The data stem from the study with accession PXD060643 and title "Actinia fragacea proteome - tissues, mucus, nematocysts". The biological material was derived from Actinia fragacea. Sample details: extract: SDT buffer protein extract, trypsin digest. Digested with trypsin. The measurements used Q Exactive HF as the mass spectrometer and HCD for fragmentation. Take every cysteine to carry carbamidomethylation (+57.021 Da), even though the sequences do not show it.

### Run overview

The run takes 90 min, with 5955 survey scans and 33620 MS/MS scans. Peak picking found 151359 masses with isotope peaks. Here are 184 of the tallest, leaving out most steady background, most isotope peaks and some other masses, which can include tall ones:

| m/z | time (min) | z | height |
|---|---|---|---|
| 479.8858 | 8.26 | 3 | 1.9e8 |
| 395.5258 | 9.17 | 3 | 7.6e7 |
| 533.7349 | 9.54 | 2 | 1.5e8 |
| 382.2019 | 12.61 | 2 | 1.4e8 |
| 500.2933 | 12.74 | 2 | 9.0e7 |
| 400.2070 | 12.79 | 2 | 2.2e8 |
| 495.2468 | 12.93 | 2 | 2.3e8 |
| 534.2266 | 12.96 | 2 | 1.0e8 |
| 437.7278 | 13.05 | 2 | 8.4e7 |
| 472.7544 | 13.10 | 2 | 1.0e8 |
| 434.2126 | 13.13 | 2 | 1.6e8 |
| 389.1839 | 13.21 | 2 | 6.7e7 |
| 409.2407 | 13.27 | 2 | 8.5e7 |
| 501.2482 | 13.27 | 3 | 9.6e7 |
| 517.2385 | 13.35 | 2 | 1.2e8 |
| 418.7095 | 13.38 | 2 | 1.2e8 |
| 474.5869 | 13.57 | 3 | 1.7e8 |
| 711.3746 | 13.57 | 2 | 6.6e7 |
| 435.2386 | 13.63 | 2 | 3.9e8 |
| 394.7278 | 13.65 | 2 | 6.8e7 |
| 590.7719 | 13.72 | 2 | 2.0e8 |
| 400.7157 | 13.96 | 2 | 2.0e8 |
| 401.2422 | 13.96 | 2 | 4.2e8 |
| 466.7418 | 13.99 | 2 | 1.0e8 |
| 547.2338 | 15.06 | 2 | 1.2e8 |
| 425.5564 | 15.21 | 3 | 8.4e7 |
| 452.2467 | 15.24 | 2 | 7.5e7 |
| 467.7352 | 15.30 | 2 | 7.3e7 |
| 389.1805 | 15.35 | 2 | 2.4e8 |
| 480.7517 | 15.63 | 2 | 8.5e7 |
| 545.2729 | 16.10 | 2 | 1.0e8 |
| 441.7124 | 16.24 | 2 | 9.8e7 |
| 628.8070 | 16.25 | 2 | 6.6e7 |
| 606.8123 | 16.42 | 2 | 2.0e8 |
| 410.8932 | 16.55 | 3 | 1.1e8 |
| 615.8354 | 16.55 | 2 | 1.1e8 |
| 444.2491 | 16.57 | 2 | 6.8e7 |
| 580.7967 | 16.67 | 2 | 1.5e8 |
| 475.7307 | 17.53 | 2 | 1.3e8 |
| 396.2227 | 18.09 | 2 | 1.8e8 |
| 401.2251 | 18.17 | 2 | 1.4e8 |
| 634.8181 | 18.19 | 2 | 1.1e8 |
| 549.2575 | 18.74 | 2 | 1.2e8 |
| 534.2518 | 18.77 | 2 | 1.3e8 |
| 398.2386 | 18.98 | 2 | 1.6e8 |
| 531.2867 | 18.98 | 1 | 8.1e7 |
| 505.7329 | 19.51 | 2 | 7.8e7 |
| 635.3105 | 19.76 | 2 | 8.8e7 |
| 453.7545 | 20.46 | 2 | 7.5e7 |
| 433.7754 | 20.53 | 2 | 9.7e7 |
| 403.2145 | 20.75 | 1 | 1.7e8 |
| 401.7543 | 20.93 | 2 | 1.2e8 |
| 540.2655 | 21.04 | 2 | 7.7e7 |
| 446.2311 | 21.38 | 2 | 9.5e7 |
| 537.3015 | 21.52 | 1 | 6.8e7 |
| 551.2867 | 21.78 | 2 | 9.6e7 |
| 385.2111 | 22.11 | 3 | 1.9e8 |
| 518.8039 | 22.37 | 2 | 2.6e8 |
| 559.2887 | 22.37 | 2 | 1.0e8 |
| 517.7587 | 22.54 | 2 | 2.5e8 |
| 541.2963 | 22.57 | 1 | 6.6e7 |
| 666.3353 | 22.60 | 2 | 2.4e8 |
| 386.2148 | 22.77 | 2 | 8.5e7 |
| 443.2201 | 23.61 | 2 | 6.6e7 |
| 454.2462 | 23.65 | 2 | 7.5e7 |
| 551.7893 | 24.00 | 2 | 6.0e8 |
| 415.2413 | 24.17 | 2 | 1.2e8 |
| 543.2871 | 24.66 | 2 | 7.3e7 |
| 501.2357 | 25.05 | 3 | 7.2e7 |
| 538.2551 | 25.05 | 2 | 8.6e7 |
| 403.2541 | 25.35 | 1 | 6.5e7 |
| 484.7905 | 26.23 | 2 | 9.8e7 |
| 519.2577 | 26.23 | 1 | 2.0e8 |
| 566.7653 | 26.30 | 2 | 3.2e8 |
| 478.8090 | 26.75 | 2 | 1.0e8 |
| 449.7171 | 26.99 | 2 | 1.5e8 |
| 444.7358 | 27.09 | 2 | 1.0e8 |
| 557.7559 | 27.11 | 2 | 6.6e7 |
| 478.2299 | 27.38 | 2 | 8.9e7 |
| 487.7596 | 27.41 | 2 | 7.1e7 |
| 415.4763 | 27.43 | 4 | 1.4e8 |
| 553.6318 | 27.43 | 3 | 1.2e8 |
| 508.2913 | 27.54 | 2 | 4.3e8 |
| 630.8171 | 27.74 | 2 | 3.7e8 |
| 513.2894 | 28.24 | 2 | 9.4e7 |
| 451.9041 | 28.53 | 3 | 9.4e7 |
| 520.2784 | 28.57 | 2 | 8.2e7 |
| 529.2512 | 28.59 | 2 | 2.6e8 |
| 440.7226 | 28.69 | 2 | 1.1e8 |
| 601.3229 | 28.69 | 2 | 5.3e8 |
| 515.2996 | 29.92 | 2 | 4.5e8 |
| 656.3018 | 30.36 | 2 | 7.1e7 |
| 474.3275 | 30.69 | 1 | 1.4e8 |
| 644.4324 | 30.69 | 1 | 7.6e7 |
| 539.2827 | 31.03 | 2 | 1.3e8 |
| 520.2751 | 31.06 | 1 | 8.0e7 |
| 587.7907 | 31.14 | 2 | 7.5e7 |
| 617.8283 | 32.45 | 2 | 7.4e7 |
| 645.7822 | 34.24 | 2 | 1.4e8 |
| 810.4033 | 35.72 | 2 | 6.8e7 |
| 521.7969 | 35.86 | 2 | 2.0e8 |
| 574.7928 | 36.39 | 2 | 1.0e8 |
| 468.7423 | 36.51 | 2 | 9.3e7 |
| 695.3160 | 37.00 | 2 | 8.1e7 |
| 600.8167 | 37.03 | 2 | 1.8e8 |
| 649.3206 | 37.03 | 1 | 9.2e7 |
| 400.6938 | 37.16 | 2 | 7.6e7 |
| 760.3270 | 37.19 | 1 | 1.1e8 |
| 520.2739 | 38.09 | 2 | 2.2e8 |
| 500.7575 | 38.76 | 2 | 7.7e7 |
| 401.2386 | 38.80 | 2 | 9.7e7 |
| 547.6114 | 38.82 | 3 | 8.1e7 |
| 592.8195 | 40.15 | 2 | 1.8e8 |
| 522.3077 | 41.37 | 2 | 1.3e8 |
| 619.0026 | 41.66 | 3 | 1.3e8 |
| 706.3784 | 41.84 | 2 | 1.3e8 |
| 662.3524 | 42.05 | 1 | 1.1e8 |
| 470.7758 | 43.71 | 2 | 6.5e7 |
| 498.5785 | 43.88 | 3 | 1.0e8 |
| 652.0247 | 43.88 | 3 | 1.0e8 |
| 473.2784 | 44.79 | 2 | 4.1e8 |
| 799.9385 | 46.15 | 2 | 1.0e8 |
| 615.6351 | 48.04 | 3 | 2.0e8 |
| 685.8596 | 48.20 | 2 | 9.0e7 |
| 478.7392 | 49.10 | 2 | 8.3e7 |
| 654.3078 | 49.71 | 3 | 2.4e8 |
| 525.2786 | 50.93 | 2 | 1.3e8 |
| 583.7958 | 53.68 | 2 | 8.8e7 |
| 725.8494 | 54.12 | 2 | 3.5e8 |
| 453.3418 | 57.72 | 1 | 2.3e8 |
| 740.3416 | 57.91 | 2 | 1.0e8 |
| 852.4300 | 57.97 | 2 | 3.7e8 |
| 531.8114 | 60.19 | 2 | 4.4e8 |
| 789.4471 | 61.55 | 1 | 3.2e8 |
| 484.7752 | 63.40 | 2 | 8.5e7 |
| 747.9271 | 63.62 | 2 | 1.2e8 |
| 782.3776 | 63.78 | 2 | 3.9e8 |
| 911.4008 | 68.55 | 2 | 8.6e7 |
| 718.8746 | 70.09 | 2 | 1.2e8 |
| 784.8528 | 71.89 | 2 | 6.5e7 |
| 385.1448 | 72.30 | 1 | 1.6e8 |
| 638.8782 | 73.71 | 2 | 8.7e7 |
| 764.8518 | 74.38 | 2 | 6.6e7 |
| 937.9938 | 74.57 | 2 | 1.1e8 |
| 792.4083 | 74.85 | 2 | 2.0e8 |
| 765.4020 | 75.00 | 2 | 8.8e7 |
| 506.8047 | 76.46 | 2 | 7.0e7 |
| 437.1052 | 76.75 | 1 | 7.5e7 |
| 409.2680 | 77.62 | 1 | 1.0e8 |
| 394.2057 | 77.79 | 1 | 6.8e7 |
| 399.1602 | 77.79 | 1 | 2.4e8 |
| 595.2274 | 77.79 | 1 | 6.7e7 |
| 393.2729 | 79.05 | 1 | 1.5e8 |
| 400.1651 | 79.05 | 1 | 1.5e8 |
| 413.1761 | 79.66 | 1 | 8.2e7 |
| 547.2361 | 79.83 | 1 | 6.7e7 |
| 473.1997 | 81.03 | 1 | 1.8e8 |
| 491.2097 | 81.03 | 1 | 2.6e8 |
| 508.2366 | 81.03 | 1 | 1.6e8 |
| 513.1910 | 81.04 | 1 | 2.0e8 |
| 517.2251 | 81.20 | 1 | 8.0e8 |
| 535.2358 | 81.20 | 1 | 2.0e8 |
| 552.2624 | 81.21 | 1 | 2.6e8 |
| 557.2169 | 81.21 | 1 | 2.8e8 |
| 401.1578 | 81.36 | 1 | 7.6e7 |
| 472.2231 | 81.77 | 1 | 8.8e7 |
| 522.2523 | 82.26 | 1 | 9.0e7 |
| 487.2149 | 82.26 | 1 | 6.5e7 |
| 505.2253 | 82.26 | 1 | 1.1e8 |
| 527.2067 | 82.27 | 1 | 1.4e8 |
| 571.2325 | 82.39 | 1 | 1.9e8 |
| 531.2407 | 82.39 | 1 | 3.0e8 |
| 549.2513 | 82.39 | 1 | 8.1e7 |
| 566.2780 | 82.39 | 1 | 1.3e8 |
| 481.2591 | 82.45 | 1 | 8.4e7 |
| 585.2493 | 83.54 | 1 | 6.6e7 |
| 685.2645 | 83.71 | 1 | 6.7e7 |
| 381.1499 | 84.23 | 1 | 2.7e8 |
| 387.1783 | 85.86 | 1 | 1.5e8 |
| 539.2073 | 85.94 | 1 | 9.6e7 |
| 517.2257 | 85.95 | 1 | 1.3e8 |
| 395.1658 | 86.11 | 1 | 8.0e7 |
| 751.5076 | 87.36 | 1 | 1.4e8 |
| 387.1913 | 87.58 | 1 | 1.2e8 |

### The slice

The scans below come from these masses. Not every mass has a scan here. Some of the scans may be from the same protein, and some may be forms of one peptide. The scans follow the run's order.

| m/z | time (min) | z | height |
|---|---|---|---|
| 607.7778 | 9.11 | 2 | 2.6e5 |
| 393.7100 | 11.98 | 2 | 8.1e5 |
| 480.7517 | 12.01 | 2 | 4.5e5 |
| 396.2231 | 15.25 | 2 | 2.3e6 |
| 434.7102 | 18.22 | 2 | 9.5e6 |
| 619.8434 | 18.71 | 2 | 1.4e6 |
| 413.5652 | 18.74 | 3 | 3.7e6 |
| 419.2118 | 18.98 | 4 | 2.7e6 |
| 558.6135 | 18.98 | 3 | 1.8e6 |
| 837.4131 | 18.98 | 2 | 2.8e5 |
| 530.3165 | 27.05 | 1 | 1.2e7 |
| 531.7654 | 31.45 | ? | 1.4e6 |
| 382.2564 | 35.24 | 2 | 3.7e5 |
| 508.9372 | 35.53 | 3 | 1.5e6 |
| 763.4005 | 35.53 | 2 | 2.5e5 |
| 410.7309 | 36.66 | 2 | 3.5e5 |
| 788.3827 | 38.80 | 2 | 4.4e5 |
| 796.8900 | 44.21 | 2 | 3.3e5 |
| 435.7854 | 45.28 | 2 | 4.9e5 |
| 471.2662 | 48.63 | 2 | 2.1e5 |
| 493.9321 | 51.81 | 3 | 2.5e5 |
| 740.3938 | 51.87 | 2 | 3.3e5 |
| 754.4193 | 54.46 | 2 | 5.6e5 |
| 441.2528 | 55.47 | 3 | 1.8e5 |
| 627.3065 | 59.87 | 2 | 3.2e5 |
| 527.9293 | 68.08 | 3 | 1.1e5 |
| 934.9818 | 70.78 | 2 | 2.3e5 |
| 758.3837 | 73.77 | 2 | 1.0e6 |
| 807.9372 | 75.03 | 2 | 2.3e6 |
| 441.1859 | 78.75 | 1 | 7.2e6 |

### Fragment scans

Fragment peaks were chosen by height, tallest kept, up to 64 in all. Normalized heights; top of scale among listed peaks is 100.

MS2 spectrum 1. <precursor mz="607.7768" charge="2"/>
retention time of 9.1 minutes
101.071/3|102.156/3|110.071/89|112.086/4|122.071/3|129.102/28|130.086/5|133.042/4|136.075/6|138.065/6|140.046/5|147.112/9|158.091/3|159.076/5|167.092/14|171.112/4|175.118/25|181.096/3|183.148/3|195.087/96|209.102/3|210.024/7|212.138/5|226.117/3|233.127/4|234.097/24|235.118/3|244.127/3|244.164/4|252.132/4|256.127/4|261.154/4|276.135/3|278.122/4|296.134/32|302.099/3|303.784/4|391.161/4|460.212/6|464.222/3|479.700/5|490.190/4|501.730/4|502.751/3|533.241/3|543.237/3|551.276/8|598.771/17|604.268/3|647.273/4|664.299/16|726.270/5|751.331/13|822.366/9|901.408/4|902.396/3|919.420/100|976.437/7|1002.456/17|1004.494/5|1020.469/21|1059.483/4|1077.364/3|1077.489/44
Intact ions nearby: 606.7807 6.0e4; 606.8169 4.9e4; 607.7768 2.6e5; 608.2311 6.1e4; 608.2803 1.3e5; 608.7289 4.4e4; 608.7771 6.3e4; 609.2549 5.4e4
What each peak is:
175.118 → y1
664.299 → y6
751.331 → y7
822.366 → y8
919.420 → y9
460.212 → y9++
1020.469 → y10
1077.489 → y11
195.087 → b2
296.134 → b3
464.222 → b5
158.091 → y1-NH3
647.273 → y6-NH3
901.408 → y9-H2O
902.396 → y9-NH3
1002.456 → y10-H2O
501.730 → y10-H2O++
1059.483 → y11-H2O
278.122 → b3-H2O
533.241 → b6-H2O
167.092 → a2
598.771 → prec-H2O++
159.076 → internal GT
256.127 → internal GTP
490.190 → internal PGYGD
110.071 → immonium H
112.086 → immonium R-NH3
136.075 → immonium Y
Candidate: HGTPASPGYGDR (99%)
Source protein: Golgin subfamily A member 4-like isoform X1 (LOC116302960, A0A6P8IP34, Actinia tenebrosa)

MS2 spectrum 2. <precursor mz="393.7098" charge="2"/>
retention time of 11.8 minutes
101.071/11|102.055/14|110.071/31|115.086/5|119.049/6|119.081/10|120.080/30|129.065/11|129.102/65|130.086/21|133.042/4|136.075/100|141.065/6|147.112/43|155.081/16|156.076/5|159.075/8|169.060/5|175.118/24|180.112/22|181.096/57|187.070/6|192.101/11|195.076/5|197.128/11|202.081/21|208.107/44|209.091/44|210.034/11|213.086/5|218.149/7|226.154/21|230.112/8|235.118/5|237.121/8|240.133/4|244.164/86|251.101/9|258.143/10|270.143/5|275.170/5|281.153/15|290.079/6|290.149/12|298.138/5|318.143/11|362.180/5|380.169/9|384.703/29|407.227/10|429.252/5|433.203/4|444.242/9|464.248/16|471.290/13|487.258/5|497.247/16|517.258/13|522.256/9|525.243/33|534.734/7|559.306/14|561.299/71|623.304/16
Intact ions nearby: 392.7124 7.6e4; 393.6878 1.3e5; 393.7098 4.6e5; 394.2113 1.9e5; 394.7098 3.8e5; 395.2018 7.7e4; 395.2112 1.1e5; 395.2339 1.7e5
What each peak is:
147.112 → y1
244.164 → y2
407.227 → y3
464.248 → y4
561.299 → y5
281.153 → y5++
129.102 → y1-H2O
130.086 → y1-NH3
226.154 → y2-H2O
208.107 → b2-H2O
209.091 → b2-NH3
362.180 → b4-H2O
525.243 → b5-H2O
101.071 → a1
384.703 → prec-H2O++
155.081 → internal PG
318.143 → internal PGY
136.075 → immonium Y
Candidate: QPPGYPK (99%)
Source protein: DAZ-associated protein 2 (LOC116296639, A0A6P8I780, Actinia tenebrosa)

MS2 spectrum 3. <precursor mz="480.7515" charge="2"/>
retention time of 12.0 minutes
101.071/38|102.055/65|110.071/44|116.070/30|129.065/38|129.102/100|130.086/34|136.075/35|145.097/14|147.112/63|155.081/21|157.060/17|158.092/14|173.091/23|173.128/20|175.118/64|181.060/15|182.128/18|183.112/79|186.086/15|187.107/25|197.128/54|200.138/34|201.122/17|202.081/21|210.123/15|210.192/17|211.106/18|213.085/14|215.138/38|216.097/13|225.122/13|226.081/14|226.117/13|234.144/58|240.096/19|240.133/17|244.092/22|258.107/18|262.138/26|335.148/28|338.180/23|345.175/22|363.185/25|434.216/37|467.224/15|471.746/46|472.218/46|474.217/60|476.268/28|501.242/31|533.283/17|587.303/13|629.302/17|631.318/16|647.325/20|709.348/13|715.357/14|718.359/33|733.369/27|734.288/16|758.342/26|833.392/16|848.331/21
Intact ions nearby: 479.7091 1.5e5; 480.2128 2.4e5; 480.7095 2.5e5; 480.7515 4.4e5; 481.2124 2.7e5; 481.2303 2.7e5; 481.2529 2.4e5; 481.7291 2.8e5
What each peak is:
147.112 → y1
234.144 → y2
363.185 → y3
476.268 → y4
733.369 → y6
129.102 → y1-H2O
130.086 → y1-NH3
345.175 → y3-H2O
587.303 → y5-NH3
715.357 → y6-H2O
210.123 → b2-H2O
211.106 → b2-NH3
467.224 → b4-H2O
709.348 → b6-H2O
101.071 → a1
200.138 → a2
471.746 → prec-H2O++
102.055 → immonium E
Candidate: QVEQLESK (95%)
Source protein: Structural maintenance of chromosomes protein (LOC116301990, A0A6P8IJU8, Actinia tenebrosa)

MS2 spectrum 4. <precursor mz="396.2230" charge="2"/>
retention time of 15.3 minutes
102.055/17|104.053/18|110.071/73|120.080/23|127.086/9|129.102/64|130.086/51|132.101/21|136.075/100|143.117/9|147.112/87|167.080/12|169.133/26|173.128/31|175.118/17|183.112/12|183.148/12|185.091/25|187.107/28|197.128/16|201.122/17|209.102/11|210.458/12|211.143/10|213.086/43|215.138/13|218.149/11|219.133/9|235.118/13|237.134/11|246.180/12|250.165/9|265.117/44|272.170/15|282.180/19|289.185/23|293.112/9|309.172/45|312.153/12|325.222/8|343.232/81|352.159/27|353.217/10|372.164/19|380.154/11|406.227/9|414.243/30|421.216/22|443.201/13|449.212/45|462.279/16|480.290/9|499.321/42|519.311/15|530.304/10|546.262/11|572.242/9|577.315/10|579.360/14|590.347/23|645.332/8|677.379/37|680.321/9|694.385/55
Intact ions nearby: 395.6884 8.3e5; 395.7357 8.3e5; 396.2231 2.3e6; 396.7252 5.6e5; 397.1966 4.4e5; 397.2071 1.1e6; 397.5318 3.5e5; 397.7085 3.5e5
What each peak is:
147.112 → y1
246.180 → y2
343.232 → y3
480.290 → y4
579.360 → y5
694.385 → y6
213.086 → b2
312.153 → b3
449.212 → b4
546.262 → b5
645.332 → b6
129.102 → y1-H2O
130.086 → y1-NH3
325.222 → y3-H2O
462.279 → y4-H2O
185.091 → a2
421.216 → a4
352.159 → internal DVH
110.071 → immonium H
Candidate: PDVHPVK (99%)
Source protein: Peptidyl-glycine alpha-amidating monooxygenase B-like isoform X1 (LOC116290559, A0A6P8HEP5, Actinia tenebrosa)

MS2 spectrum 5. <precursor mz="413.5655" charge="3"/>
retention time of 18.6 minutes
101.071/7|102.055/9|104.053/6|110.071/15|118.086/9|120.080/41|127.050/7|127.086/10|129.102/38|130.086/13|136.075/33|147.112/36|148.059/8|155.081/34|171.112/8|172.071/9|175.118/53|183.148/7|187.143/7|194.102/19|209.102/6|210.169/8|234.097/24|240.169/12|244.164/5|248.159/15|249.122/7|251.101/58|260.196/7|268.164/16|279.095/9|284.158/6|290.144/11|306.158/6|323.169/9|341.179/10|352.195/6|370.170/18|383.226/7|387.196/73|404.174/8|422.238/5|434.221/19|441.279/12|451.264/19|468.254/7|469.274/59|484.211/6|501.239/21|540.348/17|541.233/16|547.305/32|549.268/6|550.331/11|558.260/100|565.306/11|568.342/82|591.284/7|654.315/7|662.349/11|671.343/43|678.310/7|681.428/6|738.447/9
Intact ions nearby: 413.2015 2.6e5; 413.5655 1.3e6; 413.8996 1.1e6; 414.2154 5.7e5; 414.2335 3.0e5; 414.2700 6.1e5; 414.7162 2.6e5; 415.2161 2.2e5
What each peak is:
175.118 → y1
290.144 → y2
387.196 → y3
194.102 → y3++
501.239 → y4
558.260 → y5
671.343 → y6
469.274 → b5
568.342 → b6
681.428 → b7
738.447 → b8
370.170 → y3-NH3
484.211 → y4-NH3
541.233 → y5-NH3
654.315 → y6-NH3
352.195 → b4-H2O
451.264 → b5-H2O
550.331 → b6-H2O
441.279 → a5
540.348 → a6
127.086 → internal GP-CO
155.081 → internal GP
171.112 → internal LG
172.071 → internal GN
284.158 → internal PSV
341.179 → internal GPSV
383.226 → internal PSVV
Candidate: KGPSVVLGNPDR (99%)
Source protein: Metalloendopeptidase (LOC116305174, A0A6P8IUE1, Actinia tenebrosa)

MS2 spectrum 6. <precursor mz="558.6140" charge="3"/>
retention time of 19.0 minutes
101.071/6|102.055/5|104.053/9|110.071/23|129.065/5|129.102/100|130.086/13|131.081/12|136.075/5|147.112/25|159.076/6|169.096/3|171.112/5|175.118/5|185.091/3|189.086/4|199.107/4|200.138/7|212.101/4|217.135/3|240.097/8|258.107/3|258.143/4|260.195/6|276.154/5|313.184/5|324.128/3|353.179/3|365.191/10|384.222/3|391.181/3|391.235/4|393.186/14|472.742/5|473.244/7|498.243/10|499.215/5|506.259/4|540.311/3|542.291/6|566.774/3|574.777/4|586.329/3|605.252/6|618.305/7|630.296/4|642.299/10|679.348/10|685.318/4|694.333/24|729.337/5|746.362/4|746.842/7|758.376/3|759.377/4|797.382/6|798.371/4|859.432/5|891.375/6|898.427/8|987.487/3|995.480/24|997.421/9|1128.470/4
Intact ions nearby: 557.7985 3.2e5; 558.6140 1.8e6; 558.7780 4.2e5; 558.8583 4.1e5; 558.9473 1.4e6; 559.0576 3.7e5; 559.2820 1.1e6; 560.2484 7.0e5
What each peak is:
147.112 → y1
260.195 → y2
391.235 → y3
506.259 → y4
797.382 → y6
898.427 → y7
995.480 → y8
498.243 → y8++
566.774 → y9++
694.333 → y12++
758.376 → y13++
159.076 → b2
384.222 → b4
542.291 → b6
679.348 → b7
642.299 → b12++
129.102 → y1-H2O
130.086 → y1-NH3
759.377 → b8-NH3
859.432 → b9-H2O
131.081 → a2
171.112 → internal PT-CO
185.091 → internal PS
199.107 → internal PT
200.138 → internal AK
313.184 → internal KPS
393.186 → internal PSAH
605.252 → internal PTYQD
101.071 → immonium Q
104.053 → immonium M
110.071 → immonium H
136.075 → immonium Y
Candidate: SAKPSAHPTYQDMIK (99%)
Source protein: Late histone H1-like (LOC116294630, A0A6P8HP23, Actinia tenebrosa)

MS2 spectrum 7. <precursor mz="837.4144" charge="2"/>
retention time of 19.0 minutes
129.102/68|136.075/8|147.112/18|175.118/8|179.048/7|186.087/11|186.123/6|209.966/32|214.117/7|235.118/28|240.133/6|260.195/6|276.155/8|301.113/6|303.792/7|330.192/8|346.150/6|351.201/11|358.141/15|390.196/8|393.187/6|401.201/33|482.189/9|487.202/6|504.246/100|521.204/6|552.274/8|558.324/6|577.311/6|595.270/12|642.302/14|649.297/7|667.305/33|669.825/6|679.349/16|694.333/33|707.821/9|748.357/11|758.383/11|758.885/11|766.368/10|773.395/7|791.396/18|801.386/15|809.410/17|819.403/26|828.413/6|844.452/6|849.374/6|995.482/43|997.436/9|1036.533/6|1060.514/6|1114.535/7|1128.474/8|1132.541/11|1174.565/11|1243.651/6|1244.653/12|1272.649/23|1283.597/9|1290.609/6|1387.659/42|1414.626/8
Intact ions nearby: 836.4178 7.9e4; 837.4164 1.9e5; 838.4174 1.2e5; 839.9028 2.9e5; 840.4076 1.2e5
The same neutral mass as scan 6, in a different charge state and at about the same time. Recurring here: that scan's b7, b12++, y1, y2, y8, y12++ and y13++.
What each peak is:
147.112 → y1
260.195 → y2
995.482 → y8
1132.541 → y9
1290.609 → y11
1387.659 → y12
694.333 → y12++
758.383 → y13++
679.349 → b7
1283.597 → b12
642.302 → b12++
1414.626 → b13
707.821 → b13++
129.102 → y1-H2O
1114.535 → y9-H2O
828.413 → prec-H2O++
393.187 → internal PSAH
136.075 → immonium Y
758.885 → y13++ 13C
Candidate: SAKPSAHPTYQDMIK (99%)
Source protein: Late histone H1-like (LOC116294630, A0A6P8HP23, Actinia tenebrosa)

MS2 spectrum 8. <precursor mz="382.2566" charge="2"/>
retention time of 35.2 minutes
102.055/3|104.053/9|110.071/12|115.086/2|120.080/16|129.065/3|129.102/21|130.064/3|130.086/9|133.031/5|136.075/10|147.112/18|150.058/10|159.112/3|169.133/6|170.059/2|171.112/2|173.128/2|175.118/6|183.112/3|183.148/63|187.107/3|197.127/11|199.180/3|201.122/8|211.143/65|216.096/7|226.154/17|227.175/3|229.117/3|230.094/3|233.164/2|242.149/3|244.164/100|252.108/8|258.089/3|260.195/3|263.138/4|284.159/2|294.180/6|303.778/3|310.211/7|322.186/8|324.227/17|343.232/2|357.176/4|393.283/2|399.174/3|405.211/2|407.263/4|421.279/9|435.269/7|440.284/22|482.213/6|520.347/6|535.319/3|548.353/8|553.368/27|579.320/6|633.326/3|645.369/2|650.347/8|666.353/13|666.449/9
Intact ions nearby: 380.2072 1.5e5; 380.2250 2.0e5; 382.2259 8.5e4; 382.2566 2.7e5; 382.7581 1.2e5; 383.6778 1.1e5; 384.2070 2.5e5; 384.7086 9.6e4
What each peak is:
147.112 → y1
244.164 → y2
343.232 → y3
440.284 → y4
553.368 → y5
666.449 → y6
211.143 → b2
324.227 → b3
421.279 → b4
520.347 → b5
129.102 → y1-H2O
130.086 → y1-NH3
226.154 → y2-H2O
183.148 → a2
393.283 → a4
169.133 → internal PV-CO
197.127 → internal PV
199.180 → internal II-CO
227.175 → internal II
294.180 → internal PVP
310.211 → internal IPV
407.263 → internal IPVP
Candidate: PIIPVPK (99%)
Source protein: Drebrin-like protein B (LOC116297894, A0A6P8I2N6, Actinia tenebrosa)

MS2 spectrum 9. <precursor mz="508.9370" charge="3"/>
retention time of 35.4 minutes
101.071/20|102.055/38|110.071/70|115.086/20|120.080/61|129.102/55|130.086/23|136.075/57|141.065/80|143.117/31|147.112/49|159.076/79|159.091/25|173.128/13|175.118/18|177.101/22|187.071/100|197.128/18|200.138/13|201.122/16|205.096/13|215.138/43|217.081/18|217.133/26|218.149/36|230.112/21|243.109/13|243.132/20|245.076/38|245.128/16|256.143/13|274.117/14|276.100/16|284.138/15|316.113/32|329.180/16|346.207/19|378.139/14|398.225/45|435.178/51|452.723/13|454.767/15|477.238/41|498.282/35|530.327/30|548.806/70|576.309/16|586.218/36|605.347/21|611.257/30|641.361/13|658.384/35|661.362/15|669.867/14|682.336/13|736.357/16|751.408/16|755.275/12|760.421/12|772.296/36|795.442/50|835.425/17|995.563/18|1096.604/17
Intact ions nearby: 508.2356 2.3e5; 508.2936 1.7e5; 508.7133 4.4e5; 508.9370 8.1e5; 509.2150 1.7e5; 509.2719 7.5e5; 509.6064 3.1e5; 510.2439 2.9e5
What each peak is:
147.112 → y1
218.149 → y2
346.207 → y3
530.327 → y5
658.384 → y6
795.442 → y7
398.225 → y7++
454.767 → y8++
995.563 → y9
498.282 → y9++
1096.604 → y10
548.806 → y10++
605.347 → y11++
669.867 → y12++
187.071 → b2
316.113 → b3
129.102 → y1-H2O
130.086 → y1-NH3
200.138 → y2-H2O
201.122 → y2-NH3
329.180 → y3-NH3
641.361 → y6-NH3
159.076 → a2
197.128 → internal LT-H2O
215.138 → internal LT
217.081 → internal DE-CO
243.132 → internal EL
245.076 → internal DE
101.071 → immonium Q
102.055 → immonium E
110.071 → immonium H
Candidate: ADELTSLHQAIQAK (99%)
Source protein: Homer protein homolog 2-like isoform X3 (LOC116294609, A0A6P8HZK8, Actinia tenebrosa)

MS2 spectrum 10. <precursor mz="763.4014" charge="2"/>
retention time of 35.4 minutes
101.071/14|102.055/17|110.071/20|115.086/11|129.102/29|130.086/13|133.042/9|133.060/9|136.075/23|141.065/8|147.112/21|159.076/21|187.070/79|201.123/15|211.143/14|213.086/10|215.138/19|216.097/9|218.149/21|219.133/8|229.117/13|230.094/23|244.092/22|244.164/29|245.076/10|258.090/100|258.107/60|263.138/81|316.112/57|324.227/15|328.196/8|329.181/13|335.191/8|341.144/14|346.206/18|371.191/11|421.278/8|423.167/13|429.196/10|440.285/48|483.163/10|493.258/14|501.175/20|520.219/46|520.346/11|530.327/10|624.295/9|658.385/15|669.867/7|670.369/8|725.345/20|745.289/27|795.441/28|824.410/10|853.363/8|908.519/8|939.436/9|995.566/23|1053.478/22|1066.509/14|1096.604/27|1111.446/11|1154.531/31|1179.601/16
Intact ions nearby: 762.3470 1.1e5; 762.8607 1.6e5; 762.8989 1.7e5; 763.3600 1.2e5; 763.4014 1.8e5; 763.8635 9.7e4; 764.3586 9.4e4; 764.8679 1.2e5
What each peak is:
147.112 → y1
218.149 → y2
346.206 → y3
530.327 → y5
658.385 → y6
795.441 → y7
908.519 → y8
995.566 → y9
1096.604 → y10
669.867 → y12++
187.070 → b2
316.112 → b3
429.196 → b4
1066.509 → b10
1179.601 → b11
129.102 → y1-H2O
130.086 → y1-NH3
201.123 → y2-NH3
328.196 → y3-H2O
329.181 → y3-NH3
159.076 → a2
101.071 → immonium Q
102.055 → immonium E
110.071 → immonium H
670.369 → y12++ 13C
Candidate: ADELTSLHQAIQAK via the M+1 peak (99%)
Source protein: Homer protein homolog 2-like isoform X3 (LOC116294609, A0A6P8HZK8, Actinia tenebrosa)

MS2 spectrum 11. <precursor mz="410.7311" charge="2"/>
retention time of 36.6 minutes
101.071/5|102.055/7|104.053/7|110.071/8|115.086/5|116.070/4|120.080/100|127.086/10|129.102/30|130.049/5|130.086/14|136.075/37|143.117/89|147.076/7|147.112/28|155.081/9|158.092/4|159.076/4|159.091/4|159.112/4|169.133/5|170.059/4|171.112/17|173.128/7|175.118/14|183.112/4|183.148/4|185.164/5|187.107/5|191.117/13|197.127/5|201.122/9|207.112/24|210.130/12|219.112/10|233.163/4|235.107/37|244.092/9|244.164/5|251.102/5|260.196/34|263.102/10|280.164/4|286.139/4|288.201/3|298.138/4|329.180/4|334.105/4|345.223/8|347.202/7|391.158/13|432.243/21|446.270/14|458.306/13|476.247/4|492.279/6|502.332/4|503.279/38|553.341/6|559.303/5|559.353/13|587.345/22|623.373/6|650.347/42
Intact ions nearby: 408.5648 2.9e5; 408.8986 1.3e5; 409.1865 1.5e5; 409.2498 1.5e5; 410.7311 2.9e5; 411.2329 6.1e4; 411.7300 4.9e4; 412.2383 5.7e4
What each peak is:
147.112 → y1
260.196 → y2
432.243 → y4
503.279 → y5
650.347 → y6
171.112 → b2
129.102 → y1-H2O
130.086 → y1-NH3
143.117 → a2
191.117 → internal FA-CO
219.112 → internal FA
244.092 → internal AGD
286.139 → internal GDL
391.158 → internal FAGD
120.080 → immonium F
Candidate: GLFAGDLK (85%); else something else (15%)
Source protein: Biliverdin reductase A-like (LOC116290024, A0A6P8HCP8, Actinia tenebrosa)

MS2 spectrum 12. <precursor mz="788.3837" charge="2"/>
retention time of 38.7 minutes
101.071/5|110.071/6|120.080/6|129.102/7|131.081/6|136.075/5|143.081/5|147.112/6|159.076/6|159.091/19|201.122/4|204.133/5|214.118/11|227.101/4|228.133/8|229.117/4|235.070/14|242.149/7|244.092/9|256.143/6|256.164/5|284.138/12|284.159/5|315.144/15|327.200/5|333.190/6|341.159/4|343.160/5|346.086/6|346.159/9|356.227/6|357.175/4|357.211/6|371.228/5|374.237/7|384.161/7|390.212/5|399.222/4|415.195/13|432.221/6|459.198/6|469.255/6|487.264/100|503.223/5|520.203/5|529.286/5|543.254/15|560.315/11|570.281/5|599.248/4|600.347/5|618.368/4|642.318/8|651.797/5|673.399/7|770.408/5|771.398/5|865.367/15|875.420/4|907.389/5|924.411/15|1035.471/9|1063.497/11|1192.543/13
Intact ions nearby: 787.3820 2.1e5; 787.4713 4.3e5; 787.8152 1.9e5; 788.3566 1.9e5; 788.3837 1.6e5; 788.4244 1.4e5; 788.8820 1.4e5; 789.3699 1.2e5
What each peak is:
147.112 → y1
333.190 → y2
875.420 → y7
1063.497 → y9
1192.543 → y10
143.081 → b2
256.164 → b3
129.102 → y1-H2O
651.797 → y11-H2O++
101.071 → immonium Q
159.091 → immonium W
Candidate: AALQESTANVEEWK (90%)
Source protein: Homer protein homolog 2-like isoform X3 (LOC116294609, A0A6P8HZK8, Actinia tenebrosa)

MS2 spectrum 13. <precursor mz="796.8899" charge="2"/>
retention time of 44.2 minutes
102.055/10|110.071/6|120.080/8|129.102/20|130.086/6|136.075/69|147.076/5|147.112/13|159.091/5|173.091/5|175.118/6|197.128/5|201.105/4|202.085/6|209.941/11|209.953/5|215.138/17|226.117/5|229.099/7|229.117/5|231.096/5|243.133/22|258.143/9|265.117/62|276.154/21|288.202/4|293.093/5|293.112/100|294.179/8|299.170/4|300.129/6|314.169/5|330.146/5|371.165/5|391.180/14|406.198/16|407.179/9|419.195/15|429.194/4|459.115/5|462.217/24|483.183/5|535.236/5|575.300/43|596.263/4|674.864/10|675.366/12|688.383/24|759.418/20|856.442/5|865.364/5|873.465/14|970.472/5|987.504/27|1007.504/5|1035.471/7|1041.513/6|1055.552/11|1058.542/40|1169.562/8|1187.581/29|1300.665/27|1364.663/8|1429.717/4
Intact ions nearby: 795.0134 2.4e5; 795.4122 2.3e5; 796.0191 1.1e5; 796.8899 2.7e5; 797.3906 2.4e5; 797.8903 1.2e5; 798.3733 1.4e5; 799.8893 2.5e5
What each peak is:
147.112 → y1
276.154 → y2
391.180 → y3
462.217 → y4
575.300 → y5
688.383 → y6
759.418 → y7
873.465 → y8
987.504 → y9
1058.542 → y10
1187.581 → y11
1300.665 → y12
1429.717 → y13
293.112 → b2
406.198 → b3
535.236 → b4
129.102 → y1-H2O
130.086 → y1-NH3
258.143 → y2-H2O
856.442 → y8-NH3
970.472 → y9-NH3
1041.513 → y10-NH3
1169.562 → y11-H2O
265.117 → a2
215.138 → internal EL-CO
243.133 → internal EL
299.170 → internal NAI
300.129 → internal ANN
314.169 → internal LEA
371.165 → internal ANNA
429.194 → internal LADE
102.055 → immonium E
136.075 → immonium Y
Candidate: YELEANNAILADEK (99%)
Source protein: Adenosine kinase (LOC116298541, A0A6P8IBL1, Actinia tenebrosa)

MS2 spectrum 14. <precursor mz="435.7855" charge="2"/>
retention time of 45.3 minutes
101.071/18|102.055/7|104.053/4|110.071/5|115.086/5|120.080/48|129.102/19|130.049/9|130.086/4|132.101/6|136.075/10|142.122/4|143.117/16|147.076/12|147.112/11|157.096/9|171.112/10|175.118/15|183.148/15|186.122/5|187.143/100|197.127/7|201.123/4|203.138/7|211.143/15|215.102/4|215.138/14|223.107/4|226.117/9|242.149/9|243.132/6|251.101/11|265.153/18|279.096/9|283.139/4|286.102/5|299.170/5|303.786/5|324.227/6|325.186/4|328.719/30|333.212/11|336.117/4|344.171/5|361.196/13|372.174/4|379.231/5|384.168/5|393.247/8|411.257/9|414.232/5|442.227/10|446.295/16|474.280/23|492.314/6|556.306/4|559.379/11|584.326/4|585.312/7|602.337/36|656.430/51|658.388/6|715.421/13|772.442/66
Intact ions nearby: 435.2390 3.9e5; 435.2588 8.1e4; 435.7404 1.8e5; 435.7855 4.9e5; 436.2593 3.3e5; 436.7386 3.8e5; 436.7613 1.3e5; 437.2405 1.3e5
What each peak is:
147.112 → y1
333.212 → y3
446.295 → y4
559.379 → y5
656.430 → y6
328.719 → y6++
215.138 → b2
129.102 → y1-H2O
130.086 → y1-NH3
197.127 → b2-H2O
187.143 → a2
324.227 → internal IPL
411.257 → internal PLLS
Candidate: TIPLLSVK (99%)
Source protein: Peptidyl-glycine alpha-amidating monooxygenase B-like isoform X1 (LOC116290559, A0A6P8HEP5, Actinia tenebrosa)

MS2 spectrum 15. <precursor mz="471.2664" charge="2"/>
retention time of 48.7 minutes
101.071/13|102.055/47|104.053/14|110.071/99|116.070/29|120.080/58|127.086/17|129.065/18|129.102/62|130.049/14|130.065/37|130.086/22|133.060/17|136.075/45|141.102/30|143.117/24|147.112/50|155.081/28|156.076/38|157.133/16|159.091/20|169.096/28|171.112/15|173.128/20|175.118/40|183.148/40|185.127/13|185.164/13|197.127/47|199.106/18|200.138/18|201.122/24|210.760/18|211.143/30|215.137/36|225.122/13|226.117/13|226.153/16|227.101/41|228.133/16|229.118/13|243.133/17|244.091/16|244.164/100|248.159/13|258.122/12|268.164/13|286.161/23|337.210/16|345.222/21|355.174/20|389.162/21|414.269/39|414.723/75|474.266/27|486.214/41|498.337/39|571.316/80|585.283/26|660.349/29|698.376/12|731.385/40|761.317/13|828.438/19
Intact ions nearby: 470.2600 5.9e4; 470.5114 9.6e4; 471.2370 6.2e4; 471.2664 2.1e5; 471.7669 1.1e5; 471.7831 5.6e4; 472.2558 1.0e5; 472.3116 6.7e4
What each peak is:
147.112 → y1
244.164 → y2
474.266 → y4
660.349 → y5
731.385 → y6
828.438 → y7
414.723 → y7++
211.143 → b2
129.102 → y1-H2O
130.086 → y1-NH3
226.153 → y2-H2O
183.148 → a2
355.174 → internal PAW
389.162 → internal AWM
486.214 → internal PAWM
585.283 → internal PAWMV
104.053 → immonium M
159.091 → immonium W
Candidate: LPAWMVPK (85%); else IPTSADIPK (15%)
More than one sequence is compatible with the scan.
Source protein: Aprataxin and PNK-like factor (LOC116299363, A0A6P8IDZ6, Actinia tenebrosa)

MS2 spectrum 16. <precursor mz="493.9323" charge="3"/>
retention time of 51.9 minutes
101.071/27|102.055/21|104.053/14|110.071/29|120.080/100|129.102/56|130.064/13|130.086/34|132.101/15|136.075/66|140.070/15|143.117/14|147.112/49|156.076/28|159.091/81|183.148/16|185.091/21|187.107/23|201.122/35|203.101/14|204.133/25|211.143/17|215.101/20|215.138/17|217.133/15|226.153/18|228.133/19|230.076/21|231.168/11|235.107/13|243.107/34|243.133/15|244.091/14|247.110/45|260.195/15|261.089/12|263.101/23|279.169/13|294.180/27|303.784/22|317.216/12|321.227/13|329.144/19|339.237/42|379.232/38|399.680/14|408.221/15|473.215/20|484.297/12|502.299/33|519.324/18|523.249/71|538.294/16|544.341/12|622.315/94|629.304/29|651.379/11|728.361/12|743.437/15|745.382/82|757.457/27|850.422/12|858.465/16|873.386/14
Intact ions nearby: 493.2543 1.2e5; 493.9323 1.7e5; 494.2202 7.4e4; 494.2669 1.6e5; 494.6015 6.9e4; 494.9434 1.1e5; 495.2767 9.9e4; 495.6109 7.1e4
What each peak is:
147.112 → y1
294.180 → y2
408.221 → y3
523.249 → y4
622.315 → y5
850.422 → y7
226.153 → b2
339.237 → b3
502.299 → b4
745.382 → b6
858.465 → b7
129.102 → y1-H2O
130.086 → y1-NH3
321.227 → b3-H2O
728.361 → b6-NH3
183.148 → internal PI-CO
187.107 → internal VD-CO
211.143 → internal PI
215.101 → internal VD
230.076 → internal DN
244.091 → internal QD
329.144 → internal VDN
101.071 → immonium Q
120.080 → immonium F
136.075 → immonium Y
Candidate: KPIYQDLVDNFK (99%)
Source protein: Adenosine kinase (LOC116298541, A0A6P8IBL1, Actinia tenebrosa)

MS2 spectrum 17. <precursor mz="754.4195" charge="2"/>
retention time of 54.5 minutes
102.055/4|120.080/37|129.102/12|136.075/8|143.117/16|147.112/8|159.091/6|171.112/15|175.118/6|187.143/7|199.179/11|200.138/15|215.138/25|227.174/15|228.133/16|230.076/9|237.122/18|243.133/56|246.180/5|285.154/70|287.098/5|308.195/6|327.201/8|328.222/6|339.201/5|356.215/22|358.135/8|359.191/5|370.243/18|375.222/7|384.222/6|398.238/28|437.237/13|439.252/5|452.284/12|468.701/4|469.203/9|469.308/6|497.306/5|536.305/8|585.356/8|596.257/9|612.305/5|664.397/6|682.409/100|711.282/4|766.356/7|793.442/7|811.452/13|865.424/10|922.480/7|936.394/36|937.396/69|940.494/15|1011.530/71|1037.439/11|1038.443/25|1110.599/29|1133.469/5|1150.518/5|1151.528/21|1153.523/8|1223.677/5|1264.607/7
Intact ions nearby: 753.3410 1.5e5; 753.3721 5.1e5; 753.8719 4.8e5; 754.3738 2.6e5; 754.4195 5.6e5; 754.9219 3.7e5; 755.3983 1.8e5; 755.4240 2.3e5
What each peak is:
147.112 → y1
246.180 → y2
375.222 → y3
585.356 → y5
682.409 → y6
811.452 → y7
940.494 → y8
1011.530 → y9
1110.599 → y10
1223.677 → y11
171.112 → b2
285.154 → b3
398.238 → b4
497.306 → b5
129.102 → y1-H2O
664.397 → y6-H2O
793.442 → y7-H2O
922.480 → y8-H2O
143.117 → a2
370.243 → a4
469.308 → a5
200.138 → internal IN-CO
215.138 → internal IE-CO
228.133 → internal IN
243.133 → internal IE
308.195 → internal PPI
327.201 → internal NLV
437.237 → internal EPPI
439.252 → internal PIEV
536.305 → internal PPIEV
102.055 → immonium E
Candidate: GINLVAEEPPIEVK (99%)
Source protein: NADH dehydrogenase [ubiquinone] iron-sulfur protein 6, mitochondrial (LOC116296604, A0A6P8I700, Actinia tenebrosa)

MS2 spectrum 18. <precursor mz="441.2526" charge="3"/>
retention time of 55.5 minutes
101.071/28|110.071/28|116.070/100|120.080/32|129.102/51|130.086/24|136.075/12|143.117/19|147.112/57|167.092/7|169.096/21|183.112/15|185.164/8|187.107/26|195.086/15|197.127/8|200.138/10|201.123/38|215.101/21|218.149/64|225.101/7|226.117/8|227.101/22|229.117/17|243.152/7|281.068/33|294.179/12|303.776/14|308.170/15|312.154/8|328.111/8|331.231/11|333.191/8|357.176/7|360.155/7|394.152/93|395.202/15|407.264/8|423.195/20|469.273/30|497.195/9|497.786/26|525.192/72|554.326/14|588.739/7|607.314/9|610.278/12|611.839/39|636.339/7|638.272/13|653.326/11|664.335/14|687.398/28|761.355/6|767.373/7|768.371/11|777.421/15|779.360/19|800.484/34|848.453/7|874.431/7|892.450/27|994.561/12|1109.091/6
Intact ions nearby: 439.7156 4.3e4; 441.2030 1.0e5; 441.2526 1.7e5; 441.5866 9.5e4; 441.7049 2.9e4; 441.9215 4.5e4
What each peak is:
147.112 → y1
218.149 → y2
331.231 → y3
687.398 → y6
800.484 → y7
469.273 → y8++
994.561 → y9
497.786 → y9++
554.326 → y10++
611.839 → y11++
215.101 → b2
129.102 → y1-H2O
130.086 → y1-NH3
200.138 → y2-H2O
201.123 → y2-NH3
187.107 → a2
308.170 → internal LGH
357.176 → internal LEN
423.195 → internal DLGH
110.071 → immonium H
Candidate: VDLGHLENLIAK (99%)
Source protein: Katanin p80 WD40 repeat-containing subunit B1 (LOC116297403, A0A6P8HYM9, Actinia tenebrosa)

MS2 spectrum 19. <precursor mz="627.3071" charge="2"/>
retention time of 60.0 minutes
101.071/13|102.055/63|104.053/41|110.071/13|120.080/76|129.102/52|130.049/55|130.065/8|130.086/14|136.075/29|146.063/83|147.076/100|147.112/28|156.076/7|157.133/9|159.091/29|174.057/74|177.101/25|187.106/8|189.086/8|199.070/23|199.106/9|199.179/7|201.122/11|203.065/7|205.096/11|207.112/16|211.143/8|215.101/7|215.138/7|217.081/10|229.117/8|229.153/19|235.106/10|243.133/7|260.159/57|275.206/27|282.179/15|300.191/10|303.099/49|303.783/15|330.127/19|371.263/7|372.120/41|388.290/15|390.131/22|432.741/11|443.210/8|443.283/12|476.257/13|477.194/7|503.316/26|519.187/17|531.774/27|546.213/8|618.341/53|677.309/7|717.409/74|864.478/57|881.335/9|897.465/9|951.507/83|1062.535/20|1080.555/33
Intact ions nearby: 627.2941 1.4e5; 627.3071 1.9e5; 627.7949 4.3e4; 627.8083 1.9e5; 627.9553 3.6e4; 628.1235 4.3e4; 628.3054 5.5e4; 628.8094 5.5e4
What each peak is:
147.112 → y1
275.206 → y2
388.290 → y3
503.316 → y4
618.341 → y5
717.409 → y6
864.478 → y7
432.741 → y7++
951.507 → y8
476.257 → y8++
1080.555 → y9
174.057 → b1
303.099 → b2
390.131 → b3
129.102 → y1-H2O
130.086 → y1-NH3
371.263 → y3-NH3
1062.535 → y9-H2O
531.774 → y9-H2O++
372.120 → b3-H2O
519.187 → b4-H2O
146.063 → a1
187.106 → internal VD-CO
189.086 → internal ES-CO
199.070 → internal ES-H2O
201.122 → internal DL-CO
207.112 → internal SF-CO
215.101 → internal VD
217.081 → internal ES
229.117 → internal DL
235.106 → internal SF
330.127 → internal VDD
443.210 → internal VDDL
477.194 → internal FVDD
102.055 → immonium E
104.053 → immonium M
120.080 → immonium F
Candidate: [Acetyl]-MESFVDDLKK (99%)
Source protein: Tripartite motif-containing protein 3-like (LOC116301266, A0A6P8IHF7, Actinia tenebrosa)

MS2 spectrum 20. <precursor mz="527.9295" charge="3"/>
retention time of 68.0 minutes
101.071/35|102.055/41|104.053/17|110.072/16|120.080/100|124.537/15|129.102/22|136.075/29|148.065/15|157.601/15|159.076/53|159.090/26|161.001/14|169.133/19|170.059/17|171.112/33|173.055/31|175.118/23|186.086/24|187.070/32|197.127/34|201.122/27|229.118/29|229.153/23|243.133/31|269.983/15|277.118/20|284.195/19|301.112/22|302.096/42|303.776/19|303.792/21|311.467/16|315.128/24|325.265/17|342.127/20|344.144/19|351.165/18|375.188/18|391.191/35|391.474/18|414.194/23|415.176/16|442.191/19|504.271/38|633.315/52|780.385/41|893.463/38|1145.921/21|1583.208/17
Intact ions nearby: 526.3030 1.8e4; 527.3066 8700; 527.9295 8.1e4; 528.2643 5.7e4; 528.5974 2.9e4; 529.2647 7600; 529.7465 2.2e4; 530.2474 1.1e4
What each peak is: nothing assigned
Candidate: none found

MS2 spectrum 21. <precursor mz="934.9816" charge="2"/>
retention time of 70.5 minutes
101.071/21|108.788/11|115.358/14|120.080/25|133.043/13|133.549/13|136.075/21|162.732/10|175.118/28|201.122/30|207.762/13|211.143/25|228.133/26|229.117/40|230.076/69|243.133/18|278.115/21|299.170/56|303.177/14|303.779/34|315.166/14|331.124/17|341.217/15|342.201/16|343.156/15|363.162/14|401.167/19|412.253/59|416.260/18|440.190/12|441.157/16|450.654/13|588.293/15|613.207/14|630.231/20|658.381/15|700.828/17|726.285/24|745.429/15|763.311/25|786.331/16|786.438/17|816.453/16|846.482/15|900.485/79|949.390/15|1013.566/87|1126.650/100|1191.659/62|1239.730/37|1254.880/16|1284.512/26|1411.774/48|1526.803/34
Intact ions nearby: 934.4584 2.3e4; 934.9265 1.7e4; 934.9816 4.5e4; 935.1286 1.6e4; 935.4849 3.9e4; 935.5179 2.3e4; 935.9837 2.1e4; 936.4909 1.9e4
What each peak is:
175.118 → y1
303.177 → y2
416.260 → y3
658.381 → y5
786.438 → y6
900.485 → y7
1013.566 → y8
1126.650 → y9
1239.730 → y10
1411.774 → y12
1526.803 → y13
230.076 → b2
343.156 → b3
630.231 → b6
441.157 → b4-NH3
613.207 → b6-NH3
726.285 → b7-NH3
315.166 → a3
201.122 → internal LD-CO
228.133 → internal NL
229.117 → internal LD
243.133 → internal EL
341.217 → internal LLN
342.201 → internal DIL
401.167 → internal LDGD
101.071 → immonium Q
Candidate: DNLDGDILLNQELLQR (99%)
Source protein: Metalloendopeptidase (LOC116305174, A0A6P8IUE1, Actinia tenebrosa)

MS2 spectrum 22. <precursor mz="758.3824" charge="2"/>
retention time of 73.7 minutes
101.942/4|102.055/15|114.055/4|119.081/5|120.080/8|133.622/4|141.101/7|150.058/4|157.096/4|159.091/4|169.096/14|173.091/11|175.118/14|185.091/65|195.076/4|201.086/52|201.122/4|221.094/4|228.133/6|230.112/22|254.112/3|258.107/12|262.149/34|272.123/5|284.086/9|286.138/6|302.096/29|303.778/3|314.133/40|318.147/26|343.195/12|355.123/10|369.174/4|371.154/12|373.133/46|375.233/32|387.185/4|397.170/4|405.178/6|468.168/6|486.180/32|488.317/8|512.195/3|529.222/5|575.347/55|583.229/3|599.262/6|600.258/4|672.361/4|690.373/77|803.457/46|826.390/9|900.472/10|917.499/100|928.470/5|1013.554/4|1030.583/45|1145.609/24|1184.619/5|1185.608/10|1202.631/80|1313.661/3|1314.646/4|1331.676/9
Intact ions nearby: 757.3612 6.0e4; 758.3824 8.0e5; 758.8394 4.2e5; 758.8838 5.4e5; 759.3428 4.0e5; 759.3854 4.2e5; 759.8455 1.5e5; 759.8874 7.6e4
What each peak is:
175.118 → y1
262.149 → y2
375.233 → y3
488.317 → y4
575.347 → y5
690.373 → y6
803.457 → y7
917.499 → y8
1030.583 → y9
1145.609 → y10
1202.631 → y11
1331.676 → y12
114.055 → b1
185.091 → b2
314.133 → b3
371.154 → b4
486.180 → b5
599.262 → b6
826.390 → b8
672.361 → y6-H2O
900.472 → y8-NH3
1013.554 → y9-NH3
1184.619 → y11-H2O
1185.608 → y11-NH3
1313.661 → y12-H2O
1314.646 → y12-NH3
468.168 → b5-H2O
157.096 → a2
286.138 → a3
173.091 → internal AE-CO
201.086 → internal AE
201.122 → internal SI
228.133 → internal LN
258.107 → internal AEG
284.086 → internal EGD-H2O
302.096 → internal EGD
373.133 → internal AEGD
102.055 → immonium E
Candidate: [Acetyl]-AAEGDLNIDSIISR (99%)
Source protein: Serine/threonine-protein phosphatase (LOC116287582, A0A6P8HBS2, Actinia tenebrosa)

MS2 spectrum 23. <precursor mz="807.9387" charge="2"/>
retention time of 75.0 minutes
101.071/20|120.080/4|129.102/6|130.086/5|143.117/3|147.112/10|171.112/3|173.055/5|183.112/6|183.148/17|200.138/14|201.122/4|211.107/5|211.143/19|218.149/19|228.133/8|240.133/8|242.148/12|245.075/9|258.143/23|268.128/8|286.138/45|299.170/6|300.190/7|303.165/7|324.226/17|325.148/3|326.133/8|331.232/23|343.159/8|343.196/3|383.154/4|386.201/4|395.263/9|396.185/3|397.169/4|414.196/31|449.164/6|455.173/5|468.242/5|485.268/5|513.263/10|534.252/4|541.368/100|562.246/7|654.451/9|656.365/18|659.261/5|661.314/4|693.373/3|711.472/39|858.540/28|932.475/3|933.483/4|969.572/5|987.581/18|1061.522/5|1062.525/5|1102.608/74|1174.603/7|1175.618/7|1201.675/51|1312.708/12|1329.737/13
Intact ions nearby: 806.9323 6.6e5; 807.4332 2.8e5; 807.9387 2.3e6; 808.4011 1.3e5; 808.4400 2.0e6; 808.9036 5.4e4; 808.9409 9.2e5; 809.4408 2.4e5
What each peak is:
147.112 → y1
218.149 → y2
331.232 → y3
541.368 → y5
654.451 → y6
711.472 → y7
858.540 → y8
987.581 → y9
1102.608 → y10
1201.675 → y11
1329.737 → y12
173.055 → b2
286.138 → b3
414.196 → b4
513.263 → b5
129.102 → y1-H2O
130.086 → y1-NH3
200.138 → y2-H2O
201.122 → y2-NH3
969.572 → y9-H2O
1312.708 → y12-NH3
656.365 → y12-H2O++
268.128 → b3-H2O
396.185 → b4-H2O
397.169 → b4-NH3
258.143 → a3
386.201 → a4
485.268 → a5
143.117 → internal GI-CO
171.112 → internal GI
183.148 → internal LP-CO
211.143 → internal LP
228.133 → internal QV
242.148 → internal IQ
245.075 → internal DE
299.170 → internal GIQ
324.226 → internal LPI
343.159 → internal QVD
395.263 → internal PILA
449.164 → internal DEFG
101.071 → immonium Q
120.080 → immonium F
Candidate: DGIQVDEFGLPILAK (99%)
Source protein: Charged multivesicular body protein 5 (LOC116302441, A0A6P8ILD7, Actinia tenebrosa)

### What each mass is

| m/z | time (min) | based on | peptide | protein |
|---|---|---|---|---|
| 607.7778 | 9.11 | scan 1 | HGTPASPGYGDR | Golgin subfamily A member 4-like isoform X1 (A0A6P8IP34) |
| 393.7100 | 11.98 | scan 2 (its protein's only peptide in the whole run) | QPPGYPK | DAZ-associated protein 2 (A0A6P8I780) (rests on one peptide) |
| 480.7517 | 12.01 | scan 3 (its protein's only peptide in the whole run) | QVEQLESK | Structural maintenance of chromosomes protein (A0A6P8IJU8) (rests on one peptide) |
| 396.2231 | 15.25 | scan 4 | PDVHPVK | Peptidyl-glycine alpha-amidating monooxygenase B-like isoform X1 (A0A6P8HEP5) |
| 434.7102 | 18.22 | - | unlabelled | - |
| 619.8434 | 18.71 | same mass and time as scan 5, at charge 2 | KGPSVVLGNPDR | Metalloendopeptidase (A0A6P8IUE1) |
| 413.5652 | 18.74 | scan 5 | KGPSVVLGNPDR | Metalloendopeptidase (A0A6P8IUE1) |
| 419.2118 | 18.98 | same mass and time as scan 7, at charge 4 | SAKPSAHPTYQDMIK | Late histone H1-like (A0A6P8HP23) |
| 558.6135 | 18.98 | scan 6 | SAKPSAHPTYQDMIK | Late histone H1-like (A0A6P8HP23) |
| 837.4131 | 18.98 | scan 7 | SAKPSAHPTYQDMIK | Late histone H1-like (A0A6P8HP23) |
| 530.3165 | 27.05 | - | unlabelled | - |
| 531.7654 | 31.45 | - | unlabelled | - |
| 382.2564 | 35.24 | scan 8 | PIIPVPK | Drebrin-like protein B (A0A6P8I2N6) |
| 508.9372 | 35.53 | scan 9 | ADELTSLHQAIQAK | Homer protein homolog 2-like isoform X3 (A0A6P8HZK8) |
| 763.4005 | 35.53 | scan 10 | ADELTSLHQAIQAK via the M+1 peak | Homer protein homolog 2-like isoform X3 (A0A6P8HZK8) |
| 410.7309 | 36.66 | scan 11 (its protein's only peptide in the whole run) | GLFAGDLK | Biliverdin reductase A-like (A0A6P8HCP8) (rests on one peptide) |
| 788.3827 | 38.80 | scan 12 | AALQESTANVEEWK | Homer protein homolog 2-like isoform X3 (A0A6P8HZK8) |
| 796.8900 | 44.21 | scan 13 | YELEANNAILADEK | Adenosine kinase (A0A6P8IBL1) |
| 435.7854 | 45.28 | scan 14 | TIPLLSVK | Peptidyl-glycine alpha-amidating monooxygenase B-like isoform X1 (A0A6P8HEP5) |
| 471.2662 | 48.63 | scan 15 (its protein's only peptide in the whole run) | LPAWMVPK | Aprataxin and PNK-like factor (A0A6P8IDZ6) (rests on one peptide) |
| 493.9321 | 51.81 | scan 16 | KPIYQDLVDNFK | Adenosine kinase (A0A6P8IBL1) |
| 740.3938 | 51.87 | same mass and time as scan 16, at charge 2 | KPIYQDLVDNFK | Adenosine kinase (A0A6P8IBL1) |
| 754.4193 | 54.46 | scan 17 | GINLVAEEPPIEVK | NADH dehydrogenase [ubiquinone] iron-sulfur protein 6, mitochondrial (A0A6P8I700) |
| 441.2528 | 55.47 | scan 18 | VDLGHLENLIAK | Katanin p80 WD40 repeat-containing subunit B1 (A0A6P8HYM9) |
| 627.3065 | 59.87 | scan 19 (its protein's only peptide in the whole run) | [Acetyl]-MESFVDDLKK | Tripartite motif-containing protein 3-like (A0A6P8IHF7) (rests on one peptide) |
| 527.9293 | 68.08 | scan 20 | unlabelled | - |
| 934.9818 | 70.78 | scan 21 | DNLDGDILLNQELLQR | Metalloendopeptidase (A0A6P8IUE1) |
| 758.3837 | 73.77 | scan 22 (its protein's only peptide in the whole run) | [Acetyl]-AAEGDLNIDSIISR | Serine/threonine-protein phosphatase (A0A6P8HBS2) (rests on one peptide) |
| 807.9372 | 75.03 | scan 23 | DGIQVDEFGLPILAK | Charged multivesicular body protein 5 (A0A6P8ILD7) |
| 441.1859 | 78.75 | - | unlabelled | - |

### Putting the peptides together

- Scans 4 and 14: 2 peptides of Peptidyl-glycine alpha-amidating monooxygenase B-like isoform X1 (LOC116290559, A0A6P8HEP5, Actinia tenebrosa). These scans cover residues 56-62 and 375-382 of its 696 residues.
- Scans 5 and 21: 2 peptides of Metalloendopeptidase (LOC116305174, A0A6P8IUE1, Actinia tenebrosa). These scans cover residues 42-57 and 241-252 of its 426 residues.
- Scans 9, 10 and 12: 2 peptides of Homer protein homolog 2-like isoform X3 (LOC116294609, A0A6P8HZK8, Actinia tenebrosa). These scans cover residues 237-250 and 353-366 of its 383 residues.
- Scans 13 and 16: 2 peptides of Adenosine kinase (LOC116298541, A0A6P8IBL1, Actinia tenebrosa). These scans cover residues 39-52 and 54-65 of its 351 residues.